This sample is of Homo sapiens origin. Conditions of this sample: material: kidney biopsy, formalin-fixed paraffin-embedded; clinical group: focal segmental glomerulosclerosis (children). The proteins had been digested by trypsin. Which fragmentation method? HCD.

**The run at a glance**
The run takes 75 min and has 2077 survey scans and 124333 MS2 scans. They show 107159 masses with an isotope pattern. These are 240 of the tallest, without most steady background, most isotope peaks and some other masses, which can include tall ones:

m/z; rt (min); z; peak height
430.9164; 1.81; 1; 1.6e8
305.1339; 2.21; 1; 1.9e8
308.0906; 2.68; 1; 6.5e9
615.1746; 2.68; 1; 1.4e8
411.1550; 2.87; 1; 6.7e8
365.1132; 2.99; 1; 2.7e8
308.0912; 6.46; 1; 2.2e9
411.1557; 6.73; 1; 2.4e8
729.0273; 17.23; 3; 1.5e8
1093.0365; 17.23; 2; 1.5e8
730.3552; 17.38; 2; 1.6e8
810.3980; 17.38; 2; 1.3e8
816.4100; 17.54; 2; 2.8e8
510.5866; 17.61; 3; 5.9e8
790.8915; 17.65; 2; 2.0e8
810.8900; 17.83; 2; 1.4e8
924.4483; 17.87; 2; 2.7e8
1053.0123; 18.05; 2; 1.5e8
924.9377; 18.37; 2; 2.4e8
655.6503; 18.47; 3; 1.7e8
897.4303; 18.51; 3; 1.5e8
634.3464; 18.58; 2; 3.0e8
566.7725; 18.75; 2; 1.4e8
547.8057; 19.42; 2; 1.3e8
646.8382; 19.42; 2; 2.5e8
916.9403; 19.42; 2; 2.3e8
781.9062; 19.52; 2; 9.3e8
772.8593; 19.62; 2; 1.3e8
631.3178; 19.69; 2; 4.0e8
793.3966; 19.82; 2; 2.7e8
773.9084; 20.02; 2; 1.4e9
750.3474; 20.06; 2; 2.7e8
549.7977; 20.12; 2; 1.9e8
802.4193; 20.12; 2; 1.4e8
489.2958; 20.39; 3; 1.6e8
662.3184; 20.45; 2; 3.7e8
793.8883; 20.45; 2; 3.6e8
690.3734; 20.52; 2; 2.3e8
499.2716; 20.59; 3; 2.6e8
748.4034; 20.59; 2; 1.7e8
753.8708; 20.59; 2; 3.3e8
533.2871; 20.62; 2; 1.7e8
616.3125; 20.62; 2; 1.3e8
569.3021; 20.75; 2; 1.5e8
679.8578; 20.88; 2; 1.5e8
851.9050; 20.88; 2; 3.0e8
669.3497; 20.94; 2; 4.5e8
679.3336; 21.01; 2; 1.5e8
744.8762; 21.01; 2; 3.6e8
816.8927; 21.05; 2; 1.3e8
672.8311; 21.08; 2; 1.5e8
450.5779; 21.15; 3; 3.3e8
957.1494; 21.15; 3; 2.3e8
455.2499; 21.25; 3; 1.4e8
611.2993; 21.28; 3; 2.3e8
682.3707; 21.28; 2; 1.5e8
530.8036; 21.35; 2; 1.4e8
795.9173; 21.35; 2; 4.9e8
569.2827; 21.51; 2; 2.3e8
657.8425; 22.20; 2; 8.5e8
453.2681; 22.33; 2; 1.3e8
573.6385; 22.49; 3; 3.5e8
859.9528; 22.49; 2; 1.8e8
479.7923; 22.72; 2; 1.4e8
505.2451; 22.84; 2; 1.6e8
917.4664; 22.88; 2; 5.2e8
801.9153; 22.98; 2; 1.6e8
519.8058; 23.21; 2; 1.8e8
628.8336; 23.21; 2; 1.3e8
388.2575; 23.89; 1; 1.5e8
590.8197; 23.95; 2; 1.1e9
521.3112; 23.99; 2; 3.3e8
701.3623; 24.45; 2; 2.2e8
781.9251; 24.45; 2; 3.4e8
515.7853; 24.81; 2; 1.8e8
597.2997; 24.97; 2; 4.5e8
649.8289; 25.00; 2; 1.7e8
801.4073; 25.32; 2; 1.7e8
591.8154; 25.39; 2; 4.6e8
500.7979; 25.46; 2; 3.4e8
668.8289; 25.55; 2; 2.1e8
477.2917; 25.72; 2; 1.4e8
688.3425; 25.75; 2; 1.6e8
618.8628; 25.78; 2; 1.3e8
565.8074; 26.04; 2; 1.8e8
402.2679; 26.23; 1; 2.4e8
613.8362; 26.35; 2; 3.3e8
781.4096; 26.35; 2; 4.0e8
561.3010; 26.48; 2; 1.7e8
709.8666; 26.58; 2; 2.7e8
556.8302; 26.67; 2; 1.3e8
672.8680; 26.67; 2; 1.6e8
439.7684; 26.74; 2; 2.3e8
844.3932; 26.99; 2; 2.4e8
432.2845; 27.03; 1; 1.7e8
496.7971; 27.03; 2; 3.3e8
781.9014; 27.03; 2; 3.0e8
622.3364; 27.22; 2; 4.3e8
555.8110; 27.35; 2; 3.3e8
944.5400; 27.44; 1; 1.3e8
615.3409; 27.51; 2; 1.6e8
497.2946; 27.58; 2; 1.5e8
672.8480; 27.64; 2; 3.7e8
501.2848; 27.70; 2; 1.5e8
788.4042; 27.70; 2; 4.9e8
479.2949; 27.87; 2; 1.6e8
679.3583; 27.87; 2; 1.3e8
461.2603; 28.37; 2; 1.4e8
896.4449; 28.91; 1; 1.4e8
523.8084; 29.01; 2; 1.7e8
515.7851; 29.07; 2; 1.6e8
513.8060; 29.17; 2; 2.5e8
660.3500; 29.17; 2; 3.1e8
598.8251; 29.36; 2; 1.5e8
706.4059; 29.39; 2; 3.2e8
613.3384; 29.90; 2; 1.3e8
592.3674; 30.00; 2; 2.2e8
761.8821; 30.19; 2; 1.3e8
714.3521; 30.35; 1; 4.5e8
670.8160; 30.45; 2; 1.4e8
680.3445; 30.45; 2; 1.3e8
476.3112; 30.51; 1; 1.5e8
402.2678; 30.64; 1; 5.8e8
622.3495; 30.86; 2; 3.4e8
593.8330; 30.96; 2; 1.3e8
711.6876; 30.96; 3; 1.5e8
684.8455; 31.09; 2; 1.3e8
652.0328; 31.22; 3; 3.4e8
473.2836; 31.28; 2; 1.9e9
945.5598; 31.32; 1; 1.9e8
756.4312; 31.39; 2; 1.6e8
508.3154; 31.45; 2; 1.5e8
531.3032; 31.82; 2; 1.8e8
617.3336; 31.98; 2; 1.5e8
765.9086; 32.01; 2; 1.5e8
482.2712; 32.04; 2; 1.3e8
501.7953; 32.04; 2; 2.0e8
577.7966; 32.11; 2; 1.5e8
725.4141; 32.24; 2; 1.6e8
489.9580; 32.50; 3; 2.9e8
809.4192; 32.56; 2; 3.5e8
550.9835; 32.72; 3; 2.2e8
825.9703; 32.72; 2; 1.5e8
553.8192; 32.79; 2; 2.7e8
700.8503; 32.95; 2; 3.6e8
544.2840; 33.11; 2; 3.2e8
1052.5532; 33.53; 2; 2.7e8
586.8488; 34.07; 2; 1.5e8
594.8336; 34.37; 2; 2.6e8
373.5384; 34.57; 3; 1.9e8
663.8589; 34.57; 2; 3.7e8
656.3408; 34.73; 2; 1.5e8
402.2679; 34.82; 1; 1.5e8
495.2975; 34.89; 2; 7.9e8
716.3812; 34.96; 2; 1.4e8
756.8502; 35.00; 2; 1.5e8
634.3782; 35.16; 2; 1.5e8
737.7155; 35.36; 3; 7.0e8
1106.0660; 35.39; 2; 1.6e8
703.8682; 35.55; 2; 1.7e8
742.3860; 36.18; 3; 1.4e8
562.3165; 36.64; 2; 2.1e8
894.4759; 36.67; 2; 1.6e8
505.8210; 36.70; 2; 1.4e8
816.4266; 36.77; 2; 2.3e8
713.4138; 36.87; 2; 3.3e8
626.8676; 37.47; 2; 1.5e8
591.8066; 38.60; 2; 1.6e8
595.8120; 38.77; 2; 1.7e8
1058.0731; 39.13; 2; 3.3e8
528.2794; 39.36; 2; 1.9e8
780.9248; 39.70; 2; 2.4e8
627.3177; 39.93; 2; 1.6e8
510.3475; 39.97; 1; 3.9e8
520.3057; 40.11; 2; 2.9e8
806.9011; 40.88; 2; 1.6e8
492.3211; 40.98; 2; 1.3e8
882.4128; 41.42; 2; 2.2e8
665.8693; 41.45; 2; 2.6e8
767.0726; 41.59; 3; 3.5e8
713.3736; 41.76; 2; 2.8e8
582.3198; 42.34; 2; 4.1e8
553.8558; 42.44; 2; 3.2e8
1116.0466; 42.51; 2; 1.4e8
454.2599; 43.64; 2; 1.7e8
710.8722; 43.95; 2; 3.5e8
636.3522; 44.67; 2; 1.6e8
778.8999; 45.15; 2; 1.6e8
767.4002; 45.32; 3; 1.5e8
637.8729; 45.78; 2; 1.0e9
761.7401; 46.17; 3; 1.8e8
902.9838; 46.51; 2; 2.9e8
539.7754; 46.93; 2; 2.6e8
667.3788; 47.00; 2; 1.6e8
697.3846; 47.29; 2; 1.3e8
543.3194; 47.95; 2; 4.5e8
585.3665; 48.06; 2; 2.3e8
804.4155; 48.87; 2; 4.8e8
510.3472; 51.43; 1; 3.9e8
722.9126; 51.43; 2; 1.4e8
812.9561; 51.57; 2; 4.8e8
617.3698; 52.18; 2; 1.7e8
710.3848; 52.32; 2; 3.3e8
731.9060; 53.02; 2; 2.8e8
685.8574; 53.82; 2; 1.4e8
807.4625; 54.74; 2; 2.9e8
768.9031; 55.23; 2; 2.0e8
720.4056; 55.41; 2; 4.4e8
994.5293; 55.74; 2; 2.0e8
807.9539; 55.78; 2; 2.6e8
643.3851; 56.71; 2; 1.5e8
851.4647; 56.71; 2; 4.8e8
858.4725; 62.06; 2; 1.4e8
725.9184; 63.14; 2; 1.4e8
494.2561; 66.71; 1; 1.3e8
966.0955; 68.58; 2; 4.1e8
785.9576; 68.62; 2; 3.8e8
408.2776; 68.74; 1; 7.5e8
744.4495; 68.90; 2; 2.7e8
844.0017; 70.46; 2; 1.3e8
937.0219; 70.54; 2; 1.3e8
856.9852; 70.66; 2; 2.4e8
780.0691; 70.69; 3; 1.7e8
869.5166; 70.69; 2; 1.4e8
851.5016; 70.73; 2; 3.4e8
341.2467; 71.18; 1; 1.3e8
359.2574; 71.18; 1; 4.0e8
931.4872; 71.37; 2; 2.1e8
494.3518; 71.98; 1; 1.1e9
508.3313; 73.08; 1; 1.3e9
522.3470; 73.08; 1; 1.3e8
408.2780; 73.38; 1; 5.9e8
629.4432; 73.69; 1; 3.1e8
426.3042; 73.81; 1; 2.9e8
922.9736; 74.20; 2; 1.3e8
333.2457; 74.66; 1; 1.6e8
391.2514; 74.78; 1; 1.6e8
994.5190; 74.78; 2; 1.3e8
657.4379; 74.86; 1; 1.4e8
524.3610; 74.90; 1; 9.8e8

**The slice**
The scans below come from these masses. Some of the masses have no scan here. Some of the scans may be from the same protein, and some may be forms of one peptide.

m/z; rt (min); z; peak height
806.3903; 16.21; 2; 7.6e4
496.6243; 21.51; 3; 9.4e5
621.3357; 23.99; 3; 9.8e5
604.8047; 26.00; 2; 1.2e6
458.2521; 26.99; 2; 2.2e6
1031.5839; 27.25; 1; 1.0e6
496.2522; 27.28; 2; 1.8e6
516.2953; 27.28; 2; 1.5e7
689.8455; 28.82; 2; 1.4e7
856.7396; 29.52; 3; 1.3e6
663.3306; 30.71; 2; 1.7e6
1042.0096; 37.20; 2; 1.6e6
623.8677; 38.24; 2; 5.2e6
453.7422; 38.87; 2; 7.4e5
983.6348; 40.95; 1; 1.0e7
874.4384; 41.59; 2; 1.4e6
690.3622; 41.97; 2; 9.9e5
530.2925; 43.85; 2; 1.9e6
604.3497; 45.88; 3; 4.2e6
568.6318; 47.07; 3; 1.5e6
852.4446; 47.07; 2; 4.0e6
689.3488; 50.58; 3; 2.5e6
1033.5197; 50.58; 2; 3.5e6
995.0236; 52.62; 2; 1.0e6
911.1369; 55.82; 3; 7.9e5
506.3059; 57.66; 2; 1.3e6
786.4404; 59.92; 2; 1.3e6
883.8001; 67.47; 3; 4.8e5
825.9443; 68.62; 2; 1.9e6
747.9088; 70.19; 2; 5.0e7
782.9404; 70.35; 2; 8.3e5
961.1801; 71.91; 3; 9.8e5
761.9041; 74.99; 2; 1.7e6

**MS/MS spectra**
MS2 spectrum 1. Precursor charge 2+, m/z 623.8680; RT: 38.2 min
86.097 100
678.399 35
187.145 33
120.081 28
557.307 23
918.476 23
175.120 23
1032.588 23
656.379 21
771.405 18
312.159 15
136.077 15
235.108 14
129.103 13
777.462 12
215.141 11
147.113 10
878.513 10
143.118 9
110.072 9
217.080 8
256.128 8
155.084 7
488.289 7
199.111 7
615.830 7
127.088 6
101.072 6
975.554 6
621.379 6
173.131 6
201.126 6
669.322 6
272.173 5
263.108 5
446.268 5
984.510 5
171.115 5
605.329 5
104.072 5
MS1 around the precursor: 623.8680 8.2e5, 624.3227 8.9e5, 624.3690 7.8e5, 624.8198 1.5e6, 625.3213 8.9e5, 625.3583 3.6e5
Fragment annotation:
175.12,y1
621.38,y5
678.40,y6
777.46,y7
878.51,y8
975.55,y9
488.29,y9++
1032.59,y10
215.14,b2
187.15,a2
127.09,int. GP-CO
143.12,int. LG-CO
155.08,int. GP
171.12,int. LG
173.13,int. TV-CO
199.11,int. PT
201.13,int. TV
86.10,imm. L/I
136.08,imm. Y
Top hit: TLGPTVGGLLYR
How sure: 0.99
Protein: Solute carrier family 67 member A1 (SLC67A1, Q96BI1)

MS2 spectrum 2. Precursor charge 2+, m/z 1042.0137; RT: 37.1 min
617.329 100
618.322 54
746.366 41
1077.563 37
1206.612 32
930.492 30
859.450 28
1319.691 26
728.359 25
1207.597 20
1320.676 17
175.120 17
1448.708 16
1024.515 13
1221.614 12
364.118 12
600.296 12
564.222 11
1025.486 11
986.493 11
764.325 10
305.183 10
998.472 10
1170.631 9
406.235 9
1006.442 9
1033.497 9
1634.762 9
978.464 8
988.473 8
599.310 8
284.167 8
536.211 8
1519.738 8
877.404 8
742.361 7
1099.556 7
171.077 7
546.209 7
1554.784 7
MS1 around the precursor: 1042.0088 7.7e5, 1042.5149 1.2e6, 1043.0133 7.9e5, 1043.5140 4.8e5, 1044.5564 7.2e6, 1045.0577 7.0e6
Fragment annotation:
305.18,y3
406.24,y4
617.33,y6
746.37,y7
859.45,y8
930.49,y9
1077.56,y10
1206.61,y11
1319.69,y12
1448.71,y13
1519.74,y14
1634.76,y15
564.22,b5
764.33,b7
877.40,b8
1006.44,b9
599.31,y6-H2O
600.30,y6-NH3
728.36,y7-H2O
1033.50,parent-NH3++
364.12,int. TM[Oxidation]D
Top hit: VTTM[Oxidation]DAELEFAIQ[Deamidated]PNTTGK
How sure: 0.95
Protein: Moesin (MSN, P26038) (or a close relative)

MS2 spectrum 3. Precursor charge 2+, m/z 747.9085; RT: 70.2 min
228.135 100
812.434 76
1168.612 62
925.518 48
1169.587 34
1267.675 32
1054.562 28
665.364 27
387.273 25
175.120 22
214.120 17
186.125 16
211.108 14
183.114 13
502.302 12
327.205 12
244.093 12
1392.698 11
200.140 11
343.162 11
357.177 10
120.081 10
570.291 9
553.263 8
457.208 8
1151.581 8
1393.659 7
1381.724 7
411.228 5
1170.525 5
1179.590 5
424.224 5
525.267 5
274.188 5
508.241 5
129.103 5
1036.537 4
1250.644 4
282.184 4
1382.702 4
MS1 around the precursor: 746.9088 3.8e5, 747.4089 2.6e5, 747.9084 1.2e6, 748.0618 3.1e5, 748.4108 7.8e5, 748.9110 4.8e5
Fragment annotation:
175.12,y1
274.19,y2
387.27,y3
502.30,y4
665.36,y5
812.43,y6
925.52,y7
1054.56,y8
1168.61,y9
1267.68,y10
1381.72,y11
228.14,b2
327.21,b3
570.29,b5
1151.58,y9-NH3
1250.64,y10-NH3
211.11,b2-NH3
424.22,b4-NH3
553.26,b5-NH3
200.14,a2
186.13,int. NV-CO
214.12,int. NV
244.09,int. NE
343.16,int. VNE
357.18,int. NEI
457.21,int. NVNE
120.08,imm. F
Top hit: INVNEIFYDLVR
How sure: 0.99
Protein: Ras-related protein Rap-1b (RAP1B, P61224) (or a close relative)

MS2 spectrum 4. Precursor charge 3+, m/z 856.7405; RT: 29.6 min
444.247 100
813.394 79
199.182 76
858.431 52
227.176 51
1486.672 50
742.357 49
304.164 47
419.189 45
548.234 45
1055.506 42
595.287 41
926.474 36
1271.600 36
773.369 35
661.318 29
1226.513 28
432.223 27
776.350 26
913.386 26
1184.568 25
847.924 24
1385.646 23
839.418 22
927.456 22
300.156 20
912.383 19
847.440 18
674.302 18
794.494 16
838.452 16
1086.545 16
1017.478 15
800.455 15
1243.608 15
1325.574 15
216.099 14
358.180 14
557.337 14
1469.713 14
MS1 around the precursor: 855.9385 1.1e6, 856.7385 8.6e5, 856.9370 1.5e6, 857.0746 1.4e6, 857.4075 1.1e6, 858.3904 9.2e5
Fragment annotation:
304.16,y2
419.19,y3
548.23,y4
661.32,y5
776.35,y6
1226.51,y10
1325.57,y11
444.25,b4
674.30,b6
773.37,b7
358.18,int. PM[Oxidation]I
Top hit: VKDTDDVPM[Oxidation]ILVGNKC[Trioxidation]DLEDER
How sure: 0.30
Not ruled out: VKDTDDVP[Oxidation]MILVGNKC[Trioxidation]DLEDER 0.05; another sequence or form 0.65
Protein: Ras-related protein Rap-1b (RAP1B, P61224) (or a close relative), if the peptide is right

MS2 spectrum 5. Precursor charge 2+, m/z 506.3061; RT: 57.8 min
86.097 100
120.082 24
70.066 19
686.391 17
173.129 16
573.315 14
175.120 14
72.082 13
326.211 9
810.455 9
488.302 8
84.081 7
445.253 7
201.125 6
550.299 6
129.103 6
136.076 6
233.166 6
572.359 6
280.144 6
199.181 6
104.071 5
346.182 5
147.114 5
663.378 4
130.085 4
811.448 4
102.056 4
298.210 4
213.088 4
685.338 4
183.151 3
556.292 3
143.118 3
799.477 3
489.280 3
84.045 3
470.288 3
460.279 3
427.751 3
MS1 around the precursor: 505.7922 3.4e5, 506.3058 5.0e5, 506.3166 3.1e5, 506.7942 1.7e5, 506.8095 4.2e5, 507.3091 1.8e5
Fragment annotation:
175.12,y1
346.18,y3
445.25,y4
573.32,y5
686.39,y6
799.48,y7
326.21,b3
556.29,y5-NH3
298.21,a3
72.08,imm. V
84.05,imm. Q-NH3
86.10,imm. L/I
Top hit: [Formyl]-LAILQVGNR
How sure: 0.90
Protein: C-1-tetrahydrofolate synthase, cytoplasmic (MTHFD1, P11586)

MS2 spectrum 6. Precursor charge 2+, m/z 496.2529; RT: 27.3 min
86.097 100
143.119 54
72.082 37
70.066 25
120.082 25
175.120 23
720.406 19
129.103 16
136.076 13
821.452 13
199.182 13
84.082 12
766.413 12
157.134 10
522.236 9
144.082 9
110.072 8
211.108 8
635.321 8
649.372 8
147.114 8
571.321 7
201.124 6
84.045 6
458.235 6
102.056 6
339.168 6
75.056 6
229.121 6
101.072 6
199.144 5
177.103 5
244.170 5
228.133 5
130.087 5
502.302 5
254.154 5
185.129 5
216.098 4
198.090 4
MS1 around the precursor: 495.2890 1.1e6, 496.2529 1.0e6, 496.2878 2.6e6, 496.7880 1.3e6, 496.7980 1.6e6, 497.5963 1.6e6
Fragment annotation:
175.12,y1
522.24,y4
635.32,y5
229.12,b2
458.24,y4-CH4SO
571.32,y5-CH4SO
211.11,b2-H2O
339.17,b3-H2O
201.12,a2
84.05,imm. E-H2O
86.10,imm. L/I
101.07,imm. Q
102.06,imm. E
Top hit: [Formyl]-ISQLEM[Oxidation]AR
How sure: 0.65
Not ruled out: another sequence or form 0.35
Protein: Moesin (MSN, P26038), if the peptide is right

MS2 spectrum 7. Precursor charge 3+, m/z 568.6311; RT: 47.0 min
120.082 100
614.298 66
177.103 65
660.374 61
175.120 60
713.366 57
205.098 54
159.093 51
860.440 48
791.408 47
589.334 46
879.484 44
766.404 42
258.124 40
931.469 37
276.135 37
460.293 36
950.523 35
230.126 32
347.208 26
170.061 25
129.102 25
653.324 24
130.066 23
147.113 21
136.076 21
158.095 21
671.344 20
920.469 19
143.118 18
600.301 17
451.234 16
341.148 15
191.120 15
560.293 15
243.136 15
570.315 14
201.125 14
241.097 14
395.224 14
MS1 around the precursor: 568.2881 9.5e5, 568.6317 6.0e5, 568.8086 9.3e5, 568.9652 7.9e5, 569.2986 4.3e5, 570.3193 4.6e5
Fragment annotation:
175.12,y1
347.21,y3
460.29,y4
589.33,y5
660.37,y6
791.41,y7
920.47,y8
600.30,b5
671.34,b6
158.10,y1-NH3
341.15,b3-H2O
653.32,b6-H2O
766.40,b7-H2O
Top hit: TQEQLALEMAELTAR
How sure: 0.99
Protein: Moesin (MSN, P26038)

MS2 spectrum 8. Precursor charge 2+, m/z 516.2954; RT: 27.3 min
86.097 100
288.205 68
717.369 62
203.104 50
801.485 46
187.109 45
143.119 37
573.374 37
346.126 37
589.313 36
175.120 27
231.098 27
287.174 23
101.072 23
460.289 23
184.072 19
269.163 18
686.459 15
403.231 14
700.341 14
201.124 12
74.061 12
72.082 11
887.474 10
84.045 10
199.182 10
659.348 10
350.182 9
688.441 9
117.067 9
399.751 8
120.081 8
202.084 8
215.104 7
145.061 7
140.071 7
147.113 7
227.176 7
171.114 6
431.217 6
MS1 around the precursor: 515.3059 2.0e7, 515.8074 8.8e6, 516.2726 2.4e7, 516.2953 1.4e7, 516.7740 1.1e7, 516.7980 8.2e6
Fragment annotation:
175.12,y1
288.21,y2
460.29,y4
573.37,y5
686.46,y6
801.49,y7
231.10,b2
346.13,b3
74.06,a1
203.10,a2
199.18,int. II-CO
227.18,int. II
84.05,imm. E-H2O
86.10,imm. L/I
Top hit: TEDIITAIR
How sure: 0.99
Protein: 4-hydroxyphenylpyruvate dioxygenase (HPD, P32754)
Probably mixed in: GSGIQWDLR, charge 2, m/z 516.27; its peaks: b2 145.06, b3 202.08, y3 403.23, y4 589.31, y5 717.37, y7 887.47

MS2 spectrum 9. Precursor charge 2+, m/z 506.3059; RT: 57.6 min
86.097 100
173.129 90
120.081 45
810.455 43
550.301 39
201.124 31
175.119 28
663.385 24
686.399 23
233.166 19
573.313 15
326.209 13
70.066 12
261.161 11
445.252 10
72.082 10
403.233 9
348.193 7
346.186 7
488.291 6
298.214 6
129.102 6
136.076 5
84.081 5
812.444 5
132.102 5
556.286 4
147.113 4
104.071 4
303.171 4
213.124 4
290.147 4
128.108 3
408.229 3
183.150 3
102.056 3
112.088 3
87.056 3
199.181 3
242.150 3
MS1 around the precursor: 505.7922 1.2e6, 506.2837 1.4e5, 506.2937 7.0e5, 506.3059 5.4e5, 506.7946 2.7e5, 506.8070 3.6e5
Same precursor as scan 5 and at about the same time. Recurring here: that scan's b3, y1, y3, y4, y5 and y6.
Fragment annotation:
175.12,y1
346.19,y3
445.25,y4
573.31,y5
686.40,y6
213.12,b2
326.21,b3
556.29,y5-NH3
298.21,a3
72.08,imm. V
86.10,imm. L/I
87.06,imm. N
112.09,imm. R-NH3
Top hit: [Formyl]-LAILQVGNR
How sure: 0.90
Protein: C-1-tetrahydrofolate synthase, cytoplasmic (MTHFD1, P11586)

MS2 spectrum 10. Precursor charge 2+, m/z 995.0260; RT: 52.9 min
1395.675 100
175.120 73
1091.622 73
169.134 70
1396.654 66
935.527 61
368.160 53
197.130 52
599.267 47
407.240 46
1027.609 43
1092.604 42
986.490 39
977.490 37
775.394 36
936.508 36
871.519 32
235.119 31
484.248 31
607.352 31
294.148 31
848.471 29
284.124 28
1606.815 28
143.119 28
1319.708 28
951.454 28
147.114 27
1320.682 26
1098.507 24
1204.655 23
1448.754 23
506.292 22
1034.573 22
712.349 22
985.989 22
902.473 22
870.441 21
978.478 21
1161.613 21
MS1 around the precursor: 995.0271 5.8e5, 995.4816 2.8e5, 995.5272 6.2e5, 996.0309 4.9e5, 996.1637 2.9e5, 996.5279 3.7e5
Fragment annotation:
147.11,y1
294.15,y2
506.29,y4
607.35,y5
935.53,y9
1034.57,y10
1091.62,y11
1319.71,y13
1448.75,y14
1606.82,y16
284.12,b3
871.52,y9-CH4SO
1027.61,y11-CH4SO
986.49,parent-NH3++
599.27,int. PVSAED
Top hit: GEPVSAEDLGVSGALTVLM[Oxidation]K
How sure: 0.99
Protein: C-1-tetrahydrofolate synthase, cytoplasmic (MTHFD1, P11586)

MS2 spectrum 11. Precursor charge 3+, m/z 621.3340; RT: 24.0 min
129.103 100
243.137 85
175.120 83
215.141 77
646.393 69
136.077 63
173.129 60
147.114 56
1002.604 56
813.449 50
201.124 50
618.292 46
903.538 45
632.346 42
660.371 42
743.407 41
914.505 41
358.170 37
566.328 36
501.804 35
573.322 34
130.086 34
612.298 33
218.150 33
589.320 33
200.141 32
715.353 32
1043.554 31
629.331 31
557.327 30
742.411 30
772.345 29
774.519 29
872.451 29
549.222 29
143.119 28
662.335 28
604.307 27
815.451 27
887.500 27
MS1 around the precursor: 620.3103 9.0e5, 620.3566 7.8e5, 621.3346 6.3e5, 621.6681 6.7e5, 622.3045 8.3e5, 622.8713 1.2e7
Fragment annotation:
175.12,y1
660.37,y6
629.33,b5
742.41,b6
813.45,b7
743.41,y7-CH4SO
872.45,y8-CH4SO
612.30,b5-NH3
Top hit: K[Methyl]TQEQLALEM[Oxidation]AELTAR
How sure: 0.20
Not ruled out: KTQE[Methyl]QLALEM[Oxidation]AELTAR 0.15; another sequence or form 0.65
Protein: Moesin (MSN, P26038), if the peptide is right

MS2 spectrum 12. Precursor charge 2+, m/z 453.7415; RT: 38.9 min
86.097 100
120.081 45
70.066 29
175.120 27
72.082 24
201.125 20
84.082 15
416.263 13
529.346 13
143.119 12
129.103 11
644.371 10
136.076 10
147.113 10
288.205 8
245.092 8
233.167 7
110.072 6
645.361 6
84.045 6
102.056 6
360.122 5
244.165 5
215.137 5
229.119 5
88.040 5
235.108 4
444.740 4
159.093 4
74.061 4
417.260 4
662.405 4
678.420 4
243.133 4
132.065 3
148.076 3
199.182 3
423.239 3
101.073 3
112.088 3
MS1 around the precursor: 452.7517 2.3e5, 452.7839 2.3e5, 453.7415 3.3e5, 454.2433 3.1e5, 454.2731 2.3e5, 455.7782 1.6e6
Fragment annotation:
175.12,y1
288.21,y2
416.26,y3
529.35,y4
644.37,y5
245.09,b2-H2O
360.12,b3-H2O
148.08,a1
235.11,a2
444.74,parent-H2O++
201.13,int. DI-CO
229.12,int. DI
84.05,imm. Q-NH3
86.10,imm. L/I
88.04,imm. D
101.07,imm. Q
112.09,imm. R-NH3
120.08,imm. F
Top hit: [Formyl]-FSDIQIR
How sure: 0.85
Not ruled out: another sequence or form 0.15
Protein: C-1-tetrahydrofolate synthase, cytoplasmic (MTHFD1, P11586)

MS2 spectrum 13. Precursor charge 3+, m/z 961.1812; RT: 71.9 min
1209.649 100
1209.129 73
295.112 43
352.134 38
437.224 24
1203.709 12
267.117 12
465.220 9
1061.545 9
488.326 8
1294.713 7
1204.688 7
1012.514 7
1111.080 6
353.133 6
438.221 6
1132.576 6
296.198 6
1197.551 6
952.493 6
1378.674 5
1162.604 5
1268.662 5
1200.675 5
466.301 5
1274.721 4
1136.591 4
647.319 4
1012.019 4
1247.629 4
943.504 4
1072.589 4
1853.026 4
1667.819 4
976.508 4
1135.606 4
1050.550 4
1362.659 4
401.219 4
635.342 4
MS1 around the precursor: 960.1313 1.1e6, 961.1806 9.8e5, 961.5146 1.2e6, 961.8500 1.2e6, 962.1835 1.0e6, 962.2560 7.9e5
Fragment annotation:
488.33,y4
1061.55,y9
1162.60,y10
1378.67,y12
1667.82,y14
976.51,y17++
1012.02,y18++
1111.08,y20++
1209.13,y22++
295.11,b2
352.13,b3
465.22,b4
401.22,b4-CH4SO
267.12,a2
437.22,a4
296.20,int. PVV
466.30,int. PVVVA
1012.51,y18++ M+1
Top hit: M[Oxidation]FGIPVVVAVNAFK[Methyl]TDTESELDLISR
How sure: 0.35
Not ruled out: another sequence or form 0.65
Protein: C-1-tetrahydrofolate synthase, cytoplasmic (MTHFD1, P11586), if the peptide is right

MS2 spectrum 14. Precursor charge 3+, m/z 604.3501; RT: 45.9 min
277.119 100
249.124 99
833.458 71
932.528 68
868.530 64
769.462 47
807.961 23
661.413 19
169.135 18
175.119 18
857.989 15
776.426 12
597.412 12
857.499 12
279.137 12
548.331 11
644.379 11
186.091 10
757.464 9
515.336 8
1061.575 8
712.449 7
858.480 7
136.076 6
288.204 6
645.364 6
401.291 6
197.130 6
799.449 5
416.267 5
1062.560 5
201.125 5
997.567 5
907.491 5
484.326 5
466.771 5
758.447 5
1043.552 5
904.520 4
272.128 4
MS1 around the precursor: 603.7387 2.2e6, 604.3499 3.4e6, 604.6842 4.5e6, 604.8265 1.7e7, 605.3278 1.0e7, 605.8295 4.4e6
Fragment annotation:
175.12,y1
416.27,y3
515.34,y4
644.38,y5
757.46,y6
904.52,y7
807.96,y13++
857.50,y14++
197.13,b2
907.49,b8
799.45,y13-NH3++
776.43,b7-H2O
169.14,a2
Top hit: PVQDRPTLFLEVIQR
How sure: 0.99
Protein: 4-hydroxyphenylpyruvate dioxygenase (HPD, P32754)

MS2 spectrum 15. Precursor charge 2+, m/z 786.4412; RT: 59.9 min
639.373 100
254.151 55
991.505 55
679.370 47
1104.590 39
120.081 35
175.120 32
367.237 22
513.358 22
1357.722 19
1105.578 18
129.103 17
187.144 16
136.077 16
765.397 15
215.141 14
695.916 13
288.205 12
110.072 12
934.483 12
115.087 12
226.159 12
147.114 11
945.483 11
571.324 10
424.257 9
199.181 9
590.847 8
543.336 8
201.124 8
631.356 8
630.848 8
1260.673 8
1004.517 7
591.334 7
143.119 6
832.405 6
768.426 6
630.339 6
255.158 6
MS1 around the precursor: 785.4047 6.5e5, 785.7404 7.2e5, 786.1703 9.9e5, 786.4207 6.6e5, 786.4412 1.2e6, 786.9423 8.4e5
Fragment annotation:
175.12,y1
288.21,y2
934.48,y7
991.51,y8
1104.59,y9
1260.67,y10
630.85,y10++
1357.72,y11
679.37,y11++
215.14,b2
768.43,b7-NH3
187.14,a2
226.16,int. PK[Formyl]-CO
254.15,int. PK[Formyl]
367.24,int. PK[Formyl]I
424.26,int. PK[Formyl]IG
571.32,int. PK[Formyl]IGF
120.08,imm. F
Top hit: LTPK[Formyl]IGFPWSEIR
How sure: 0.90
Protein: Moesin (MSN, P26038) (or a close relative)

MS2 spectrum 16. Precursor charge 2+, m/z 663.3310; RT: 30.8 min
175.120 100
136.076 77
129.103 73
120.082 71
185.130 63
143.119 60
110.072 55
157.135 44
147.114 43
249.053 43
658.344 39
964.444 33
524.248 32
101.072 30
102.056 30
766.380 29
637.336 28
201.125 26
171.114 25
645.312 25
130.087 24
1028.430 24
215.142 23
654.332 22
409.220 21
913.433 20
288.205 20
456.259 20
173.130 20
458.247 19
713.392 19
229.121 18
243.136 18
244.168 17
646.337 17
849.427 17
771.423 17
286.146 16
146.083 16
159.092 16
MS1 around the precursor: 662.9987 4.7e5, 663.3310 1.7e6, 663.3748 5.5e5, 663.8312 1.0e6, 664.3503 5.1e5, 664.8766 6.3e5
Fragment annotation:
175.12,y1
409.22,y3
524.25,y4
637.34,y5
766.38,y6
1028.43,y8
185.13,b2
964.44,y8-CH4SO
157.14,a2
654.33,parent-H2O++
102.06,imm. E
136.08,imm. Y
Top hit: LALDM[Oxidation]EIN[Deamidated]AYR
How sure: 0.99
Protein: Lamin-B2 (LMNB2, Q03252)

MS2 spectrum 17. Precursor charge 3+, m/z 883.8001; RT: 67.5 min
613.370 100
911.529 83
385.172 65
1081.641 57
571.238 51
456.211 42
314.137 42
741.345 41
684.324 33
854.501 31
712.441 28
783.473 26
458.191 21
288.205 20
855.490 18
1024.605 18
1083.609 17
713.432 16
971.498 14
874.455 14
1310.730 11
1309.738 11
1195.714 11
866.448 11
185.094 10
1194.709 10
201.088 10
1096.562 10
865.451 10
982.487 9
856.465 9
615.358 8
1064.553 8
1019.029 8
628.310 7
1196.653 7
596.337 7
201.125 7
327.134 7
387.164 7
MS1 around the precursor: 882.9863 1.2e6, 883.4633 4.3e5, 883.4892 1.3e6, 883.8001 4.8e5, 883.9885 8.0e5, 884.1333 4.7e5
Fragment annotation:
874.46,y7
971.50,y8
1096.56,y19++
1196.65,y21++
327.13,b3-H2O
Top hit: EQSISLM[Oxidation]SVGFLLEKPDEAVVWR
How sure: 0.60
Not ruled out: another sequence or form 0.40
Protein: Cytosolic Fe-S cluster assembly factor NUBP2 (NUBP2, Q9Y5Y2), if the peptide is right

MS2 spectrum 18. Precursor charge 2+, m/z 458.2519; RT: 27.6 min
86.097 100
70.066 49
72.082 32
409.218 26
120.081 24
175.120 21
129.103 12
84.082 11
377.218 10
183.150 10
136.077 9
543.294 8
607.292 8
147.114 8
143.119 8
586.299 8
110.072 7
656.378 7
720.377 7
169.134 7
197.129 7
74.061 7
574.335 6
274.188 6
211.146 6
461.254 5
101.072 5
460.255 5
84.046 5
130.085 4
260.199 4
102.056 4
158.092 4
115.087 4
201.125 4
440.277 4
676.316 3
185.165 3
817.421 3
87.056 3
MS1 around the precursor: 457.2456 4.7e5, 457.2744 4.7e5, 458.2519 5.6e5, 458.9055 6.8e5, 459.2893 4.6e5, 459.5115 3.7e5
Fragment annotation:
175.12,y1
461.25,y4
574.34,y5
158.09,y1-NH3
84.05,imm. E-H2O
86.10,imm. L/I
101.07,imm. Q
102.06,imm. E
Top hit: [Formyl]-EALLQASR
How sure: 0.30
Not ruled out: another sequence or form 0.70
Protein: Moesin (MSN, P26038), if the peptide is right

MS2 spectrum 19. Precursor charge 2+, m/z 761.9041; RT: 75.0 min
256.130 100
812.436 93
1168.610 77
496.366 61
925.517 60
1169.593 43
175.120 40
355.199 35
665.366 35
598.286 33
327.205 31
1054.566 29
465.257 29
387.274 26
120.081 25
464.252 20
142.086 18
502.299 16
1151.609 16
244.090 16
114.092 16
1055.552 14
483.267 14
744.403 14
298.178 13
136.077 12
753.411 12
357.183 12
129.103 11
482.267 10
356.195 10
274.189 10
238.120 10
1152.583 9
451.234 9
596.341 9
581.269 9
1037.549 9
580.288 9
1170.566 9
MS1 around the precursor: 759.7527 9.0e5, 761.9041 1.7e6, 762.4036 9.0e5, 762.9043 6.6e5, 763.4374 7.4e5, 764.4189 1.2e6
Compared with scan 3, the neutral mass is about 27.99 Da heavier. The peaks in common include that scan's y2, y3, y4, y5, y6, y7, y8 and y9. Moved by the same mass: scan 3's b2 to 256.13, b3 to 355.20, b5 to 598.29.
Fragment annotation:
175.12,y1
274.19,y2
387.27,y3
502.30,y4
665.37,y5
812.44,y6
925.52,y7
1054.57,y8
1168.61,y9
142.09,b1
256.13,b2
355.20,b3
598.29,b5
1037.55,y8-NH3
238.12,b2-H2O
451.23,b4-H2O
114.09,a1
327.21,a3
120.08,imm. F
136.08,imm. Y
Top hit: [Formyl]-INVNEIFYDLVR
How sure: 0.85
Not ruled out: another sequence or form 0.15
Protein: Ras-related protein Rap-1b (RAP1B, P61224) (or a close relative)

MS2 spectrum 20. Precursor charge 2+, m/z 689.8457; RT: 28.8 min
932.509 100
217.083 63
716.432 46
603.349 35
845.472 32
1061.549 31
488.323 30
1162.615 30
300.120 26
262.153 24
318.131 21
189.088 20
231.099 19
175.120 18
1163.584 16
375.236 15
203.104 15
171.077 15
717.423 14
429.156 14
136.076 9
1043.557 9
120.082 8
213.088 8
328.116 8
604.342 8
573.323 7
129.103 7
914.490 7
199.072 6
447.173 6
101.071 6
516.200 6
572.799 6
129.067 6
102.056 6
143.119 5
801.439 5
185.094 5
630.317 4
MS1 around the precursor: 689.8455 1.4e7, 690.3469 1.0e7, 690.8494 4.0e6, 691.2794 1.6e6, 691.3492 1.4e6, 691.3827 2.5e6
Fragment annotation:
175.12,y1
262.15,y2
375.24,y3
488.32,y4
603.35,y5
716.43,y6
845.47,y7
932.51,y8
1061.55,y9
217.08,b2
318.13,b3
447.17,b4
914.49,y8-H2O
572.80,y10-H2O++
630.32,y11-H2O++
199.07,b2-H2O
300.12,b3-H2O
516.20,b5-H2O
189.09,a2
203.10,int. TE-CO
213.09,int. TE-H2O
231.10,int. TE
102.06,imm. E
Top hit: TDTESELDLISR
How sure: 0.99
Protein: C-1-tetrahydrofolate synthase, cytoplasmic (MTHFD1, P11586)

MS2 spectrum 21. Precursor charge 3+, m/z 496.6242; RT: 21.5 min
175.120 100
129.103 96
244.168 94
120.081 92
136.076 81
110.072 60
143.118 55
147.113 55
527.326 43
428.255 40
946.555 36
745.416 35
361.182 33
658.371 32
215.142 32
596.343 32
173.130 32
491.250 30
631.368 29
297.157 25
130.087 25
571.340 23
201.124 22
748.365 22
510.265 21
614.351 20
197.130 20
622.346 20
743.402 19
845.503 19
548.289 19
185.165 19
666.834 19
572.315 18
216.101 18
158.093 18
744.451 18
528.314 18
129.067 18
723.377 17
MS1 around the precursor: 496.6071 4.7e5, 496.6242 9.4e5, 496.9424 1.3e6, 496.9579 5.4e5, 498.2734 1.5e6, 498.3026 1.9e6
Fragment annotation:
147.11,y1
631.37,y5
744.45,y6
845.50,y7
946.56,y8
129.07,b2
129.10,y1-H2O
130.09,y1-NH3
614.35,y5-NH3
622.35,y11-NH3++
Top hit: AGVNTVTTLVENK[Methyl]K
How sure: 0.30
Not ruled out: AGVNTVTTLVE[Methyl]NKK 0.10; another sequence or form 0.60
Protein: Large ribosomal subunit protein eL8 (RPL7A, P62424), if the peptide is right

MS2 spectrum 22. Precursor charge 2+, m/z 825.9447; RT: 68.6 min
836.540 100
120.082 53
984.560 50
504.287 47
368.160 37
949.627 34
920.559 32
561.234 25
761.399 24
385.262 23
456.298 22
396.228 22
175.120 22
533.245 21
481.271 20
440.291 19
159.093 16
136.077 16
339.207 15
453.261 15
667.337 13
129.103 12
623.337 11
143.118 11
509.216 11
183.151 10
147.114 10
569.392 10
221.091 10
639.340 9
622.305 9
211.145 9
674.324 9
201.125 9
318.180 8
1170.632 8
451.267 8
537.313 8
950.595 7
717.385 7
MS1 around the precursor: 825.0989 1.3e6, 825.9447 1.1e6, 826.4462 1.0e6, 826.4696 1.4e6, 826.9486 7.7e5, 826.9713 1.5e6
Fragment annotation:
147.11,y1
504.29,y4
717.39,y6
984.56,y9
1170.63,y10
221.09,b2
368.16,b3
667.34,b5
129.10,y1-H2O
920.56,y9-CH4SO
318.18,int. GFL
120.08,imm. F
136.08,imm. Y
159.09,imm. W
Top hit: YGFLWPGLNVPLM[Oxidation]K
How sure: 0.99
Protein: Small ribosomal subunit protein uS5m (MRPS5, P82675)

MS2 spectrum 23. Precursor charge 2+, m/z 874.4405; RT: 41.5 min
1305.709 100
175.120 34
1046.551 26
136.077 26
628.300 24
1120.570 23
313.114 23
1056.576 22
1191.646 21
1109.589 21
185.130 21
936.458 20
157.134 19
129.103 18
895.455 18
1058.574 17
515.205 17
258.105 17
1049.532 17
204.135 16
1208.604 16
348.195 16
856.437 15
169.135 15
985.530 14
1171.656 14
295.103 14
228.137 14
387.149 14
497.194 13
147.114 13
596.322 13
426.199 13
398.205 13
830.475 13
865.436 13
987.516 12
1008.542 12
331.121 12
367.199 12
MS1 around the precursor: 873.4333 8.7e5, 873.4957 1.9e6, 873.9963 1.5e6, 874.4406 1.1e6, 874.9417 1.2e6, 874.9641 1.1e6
Fragment annotation:
175.12,y1
936.46,y8
1049.53,y9
1120.57,y10
258.11,b2
387.15,b3
515.21,b4
628.30,b5
985.53,y9-CH4SO
1056.58,y10-CH4SO
497.19,b4-H2O
865.44,parent-H2O++
Top hit: [Formyl]-TQEQLALEM[Oxidation]AELTAR
How sure: 0.85
Not ruled out: another sequence or form 0.15
Protein: Moesin (MSN, P26038)

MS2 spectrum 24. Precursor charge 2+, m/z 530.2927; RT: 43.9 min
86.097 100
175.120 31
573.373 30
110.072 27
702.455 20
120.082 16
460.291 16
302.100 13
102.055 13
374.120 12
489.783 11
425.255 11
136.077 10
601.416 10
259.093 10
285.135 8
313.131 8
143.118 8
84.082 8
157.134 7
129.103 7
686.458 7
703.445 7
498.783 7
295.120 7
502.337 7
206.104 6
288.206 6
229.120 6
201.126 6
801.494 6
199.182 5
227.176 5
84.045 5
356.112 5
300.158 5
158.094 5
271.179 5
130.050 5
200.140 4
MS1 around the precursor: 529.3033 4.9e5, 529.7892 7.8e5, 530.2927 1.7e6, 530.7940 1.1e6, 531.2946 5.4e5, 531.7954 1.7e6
Against scan 8, the neutral mass is about 27.99 Da heavier. Recurring here: that scan's y1, y2, y4, y5, y6 and y7. Moved by the same mass: that scan's b2 to 259.09, b3 to 374.12.
Fragment annotation:
175.12,y1
288.21,y2
460.29,y4
573.37,y5
686.46,y6
801.49,y7
130.05,b1
259.09,b2
374.12,b3
158.09,y1-NH3
271.18,y2-NH3
356.11,b3-H2O
102.06,a1
199.18,int. II-CO
201.13,int. DI-CO
227.18,int. II
229.12,int. DI
84.05,imm. E-H2O
86.10,imm. L/I
Top hit: [Formyl]-TEDIITAIR
How sure: 0.80
Not ruled out: T[Formyl]EDIITAIR 0.05; another sequence or form 0.15
Protein: 4-hydroxyphenylpyruvate dioxygenase (HPD, P32754)

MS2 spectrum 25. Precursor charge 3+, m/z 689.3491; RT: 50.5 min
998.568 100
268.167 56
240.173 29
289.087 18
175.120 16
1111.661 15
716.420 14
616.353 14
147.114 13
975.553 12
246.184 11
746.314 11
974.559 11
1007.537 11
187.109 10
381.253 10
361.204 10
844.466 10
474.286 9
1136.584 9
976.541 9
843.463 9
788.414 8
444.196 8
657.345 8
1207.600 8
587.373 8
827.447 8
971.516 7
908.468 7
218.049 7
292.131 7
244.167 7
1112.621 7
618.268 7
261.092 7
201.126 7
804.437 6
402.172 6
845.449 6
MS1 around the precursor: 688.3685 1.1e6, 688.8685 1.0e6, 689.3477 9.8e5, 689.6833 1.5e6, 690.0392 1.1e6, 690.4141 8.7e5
Fragment annotation:
147.11,y1
246.18,y2
361.20,y3
474.29,y4
587.37,y5
716.42,y6
844.47,y7
1007.54,y8
1136.58,y9
1207.60,y10
618.27,b5
746.31,b6
827.45,y7-NH3
187.11,a2
Top hit: DVM[Oxidation]QQQLAEYQELLDVK
How sure: 0.99
Protein: Lamin-B2 (LMNB2, Q03252)

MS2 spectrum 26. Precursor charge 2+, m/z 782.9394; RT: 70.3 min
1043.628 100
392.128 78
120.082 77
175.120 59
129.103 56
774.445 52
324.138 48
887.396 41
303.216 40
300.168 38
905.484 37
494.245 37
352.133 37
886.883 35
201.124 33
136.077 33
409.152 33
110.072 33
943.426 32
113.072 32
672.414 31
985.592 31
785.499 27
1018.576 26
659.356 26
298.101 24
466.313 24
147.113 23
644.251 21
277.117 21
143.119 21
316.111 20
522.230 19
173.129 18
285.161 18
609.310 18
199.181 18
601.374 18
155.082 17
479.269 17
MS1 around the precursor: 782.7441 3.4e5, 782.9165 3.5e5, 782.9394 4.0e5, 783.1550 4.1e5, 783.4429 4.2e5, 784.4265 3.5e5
Fragment annotation:
147.11,y1
479.27,y4
1043.63,y10
352.13,b2
409.15,b3
522.23,b4
129.10,y1-H2O
324.14,a2
494.25,a4
120.08,imm. F
Top hit: [Carbamidomethyl]-M[Oxidation]FGIPVVVAVNAFK
How sure: 0.35
Not ruled out: another sequence or form 0.65
Protein: C-1-tetrahydrofolate synthase, cytoplasmic (MTHFD1, P11586), if the peptide is right

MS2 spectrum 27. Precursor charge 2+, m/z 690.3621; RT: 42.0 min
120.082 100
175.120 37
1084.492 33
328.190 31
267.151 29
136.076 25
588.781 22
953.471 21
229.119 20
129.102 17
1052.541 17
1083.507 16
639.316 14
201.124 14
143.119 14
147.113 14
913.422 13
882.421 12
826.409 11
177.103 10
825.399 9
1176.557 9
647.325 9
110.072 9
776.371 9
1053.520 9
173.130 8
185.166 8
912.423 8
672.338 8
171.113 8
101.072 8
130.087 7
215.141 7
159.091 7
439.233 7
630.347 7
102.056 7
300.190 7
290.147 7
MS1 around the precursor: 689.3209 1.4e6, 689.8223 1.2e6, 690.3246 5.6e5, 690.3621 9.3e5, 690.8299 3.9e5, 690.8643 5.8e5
Fragment annotation:
147.11,y1
882.42,y7
953.47,y8
1052.54,y9
229.12,b2
328.19,b3
129.10,y1-H2O
130.09,y1-NH3
201.12,a2
300.19,a3
102.06,imm. E
136.08,imm. Y
Top hit: [Formyl]-SIVVANYEESIK
How sure: 0.30
Not ruled out: another sequence or form 0.70
Protein: 4-hydroxyphenylpyruvate dioxygenase (HPD, P32754), if the peptide is right

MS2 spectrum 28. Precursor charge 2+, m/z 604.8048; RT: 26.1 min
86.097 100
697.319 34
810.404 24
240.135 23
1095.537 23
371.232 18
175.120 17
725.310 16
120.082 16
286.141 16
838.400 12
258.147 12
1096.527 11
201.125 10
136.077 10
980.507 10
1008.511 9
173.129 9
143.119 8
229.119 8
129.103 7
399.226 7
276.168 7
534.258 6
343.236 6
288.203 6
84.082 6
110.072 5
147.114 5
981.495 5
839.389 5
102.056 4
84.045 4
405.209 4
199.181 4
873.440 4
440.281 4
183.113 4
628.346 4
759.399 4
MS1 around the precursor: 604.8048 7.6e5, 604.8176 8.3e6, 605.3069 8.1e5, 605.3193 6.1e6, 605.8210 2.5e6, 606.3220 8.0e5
Fragment annotation:
175.12,y1
288.20,y2
759.40,y6
873.44,y7
84.05,imm. Q-NH3
86.10,imm. L/I
120.08,imm. F
Top hit: STFNDLQDLR
How sure: 0.70
Not ruled out: another sequence or form 0.30
Protein: Ras-related protein Rap-1b (RAP1B, P61224) (or a close relative), if the peptide is right

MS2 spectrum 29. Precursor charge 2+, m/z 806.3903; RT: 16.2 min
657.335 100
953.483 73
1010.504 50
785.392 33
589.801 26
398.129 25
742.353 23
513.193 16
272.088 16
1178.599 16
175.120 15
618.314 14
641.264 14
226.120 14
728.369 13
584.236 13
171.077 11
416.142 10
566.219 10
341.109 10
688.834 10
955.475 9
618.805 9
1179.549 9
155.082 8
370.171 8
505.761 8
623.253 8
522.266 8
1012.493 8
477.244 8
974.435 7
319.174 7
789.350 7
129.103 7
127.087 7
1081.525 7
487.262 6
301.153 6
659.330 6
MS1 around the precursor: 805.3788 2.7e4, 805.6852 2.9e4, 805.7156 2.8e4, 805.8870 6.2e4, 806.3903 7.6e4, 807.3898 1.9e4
Fragment annotation:
175.12,y1
155.08,b2
226.12,b3
127.09,a2
Top hit: GPASFKFSGVC[Carbamidomethyl]PDSR
How sure: 0.60
Not ruled out: another sequence or form 0.40
Protein: Putative ATP-dependent DNA helicase DDX12 (DDX12P, Q92771), if the peptide is right

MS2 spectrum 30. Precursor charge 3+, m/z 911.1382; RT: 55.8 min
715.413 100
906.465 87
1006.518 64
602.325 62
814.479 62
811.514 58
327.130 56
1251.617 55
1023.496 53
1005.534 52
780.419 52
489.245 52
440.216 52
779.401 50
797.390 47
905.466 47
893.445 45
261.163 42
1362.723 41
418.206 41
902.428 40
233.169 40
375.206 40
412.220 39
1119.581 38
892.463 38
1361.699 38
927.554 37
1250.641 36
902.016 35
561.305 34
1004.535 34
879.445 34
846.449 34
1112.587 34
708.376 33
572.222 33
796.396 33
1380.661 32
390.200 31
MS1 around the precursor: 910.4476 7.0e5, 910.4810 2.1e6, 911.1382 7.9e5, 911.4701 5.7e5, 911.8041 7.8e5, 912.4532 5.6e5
Fragment annotation:
418.21,y4
489.25,y5
602.33,y6
715.41,y7
814.48,y8
927.55,y9
261.16,b2
390.20,b3
233.17,a2
905.47,parent-NH3+++
Top hit: FLEAPVSGNQQLSNDGM[Oxidation]LVILAAGDR
How sure: 0.90
Protein: Cytokine-like nuclear factor N-PAC (GLYR1, Q49A26)

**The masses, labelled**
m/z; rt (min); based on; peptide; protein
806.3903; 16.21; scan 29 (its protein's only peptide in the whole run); GPASFKFSGVC[Carbamidomethyl]PDSR (uncertain); DDX12P, if the peptide is right (rests on one peptide)
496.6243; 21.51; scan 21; AGVNTVTTLVENK[Methyl]K (only a guess); RPL7A, if the peptide is right
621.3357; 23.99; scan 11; K[Methyl]TQEQLALEM[Oxidation]AELTAR (only a guess); MSN, if the peptide is right
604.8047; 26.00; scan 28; STFNDLQDLR (uncertain); RAP1B (or a close relative), if the peptide is right
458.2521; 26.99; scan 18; [Formyl]-EALLQASR (only a guess); MSN, if the peptide is right
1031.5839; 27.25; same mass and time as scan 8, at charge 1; TEDIITAIR; HPD
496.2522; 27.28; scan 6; [Formyl]-ISQLEM[Oxidation]AR (uncertain); MSN, if the peptide is right
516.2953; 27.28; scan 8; TEDIITAIR; HPD
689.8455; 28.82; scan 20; TDTESELDLISR; MTHFD1
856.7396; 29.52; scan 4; VKDTDDVPM[Oxidation]ILVGNKC[Trioxidation]DLEDER (only a guess); RAP1B (or a close relative), if the peptide is right
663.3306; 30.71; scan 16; LALDM[Oxidation]EIN[Deamidated]AYR; LMNB2
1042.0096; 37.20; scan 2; VTTM[Oxidation]DAELEFAIQ[Deamidated]PNTTGK; MSN (or a close relative)
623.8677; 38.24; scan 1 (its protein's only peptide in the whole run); TLGPTVGGLLYR; SLC67A1 (rests on one peptide)
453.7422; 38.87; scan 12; [Formyl]-FSDIQIR; MTHFD1
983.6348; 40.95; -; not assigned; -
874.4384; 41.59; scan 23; [Formyl]-TQEQLALEM[Oxidation]AELTAR; MSN
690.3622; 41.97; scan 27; [Formyl]-SIVVANYEESIK (only a guess); HPD, if the peptide is right
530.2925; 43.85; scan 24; [Formyl]-TEDIITAIR (site uncertain); HPD
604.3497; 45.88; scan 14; PVQDRPTLFLEVIQR; HPD
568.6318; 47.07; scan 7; TQEQLALEMAELTAR; MSN
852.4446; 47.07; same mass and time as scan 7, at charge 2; TQEQLALEMAELTAR; MSN
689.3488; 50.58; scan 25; DVM[Oxidation]QQQLAEYQELLDVK; LMNB2
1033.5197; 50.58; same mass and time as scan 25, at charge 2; DVM[Oxidation]QQQLAEYQELLDVK; LMNB2
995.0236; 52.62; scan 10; GEPVSAEDLGVSGALTVLM[Oxidation]K; MTHFD1
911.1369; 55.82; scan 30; FLEAPVSGNQQLSNDGM[Oxidation]LVILAAGDR; GLYR1
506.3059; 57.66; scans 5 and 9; [Formyl]-LAILQVGNR; MTHFD1
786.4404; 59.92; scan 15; LTPK[Formyl]IGFPWSEIR; MSN (or a close relative)
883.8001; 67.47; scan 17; EQSISLM[Oxidation]SVGFLLEKPDEAVVWR (uncertain); NUBP2, if the peptide is right
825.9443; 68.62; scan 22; YGFLWPGLNVPLM[Oxidation]K; MRPS5
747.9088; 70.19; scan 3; INVNEIFYDLVR; RAP1B (or a close relative)
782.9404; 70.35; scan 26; [Carbamidomethyl]-M[Oxidation]FGIPVVVAVNAFK (only a guess); MTHFD1, if the peptide is right
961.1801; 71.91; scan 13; M[Oxidation]FGIPVVVAVNAFK[Methyl]TDTESELDLISR (only a guess); MTHFD1, if the peptide is right
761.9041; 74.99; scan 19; [Formyl]-INVNEIFYDLVR; RAP1B (or a close relative)

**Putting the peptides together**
- Scans 2, 7, 15 and 23: 3 peptides of Moesin (MSN, P26038). These scans cover residues 9-27, 234-246 and 413-427 of its 577 residues. 2 of the peptides could also come from a close relative. Scans 6, 11 and 18 may belong here too.
- Scans 5, 9, 10, 12 and 20: 4 peptides of C-1-tetrahydrofolate synthase, cytoplasmic (MTHFD1, P11586). These scans cover residues 38-46, 489-495, 597-616 and 761-772 of its 935 residues. Scans 13 and 26 may belong here too.
- Scans 8, 14 and 24: 2 peptides of 4-hydroxyphenylpyruvate dioxygenase (HPD, P32754). These scans cover residues 271-279 and 339-353 of its 393 residues. Scan 27 may belong here too.
- Scans 16 and 25: 2 peptides of Lamin-B2 (LMNB2, Q03252). These scans cover residues 365-392 of its 620 residues.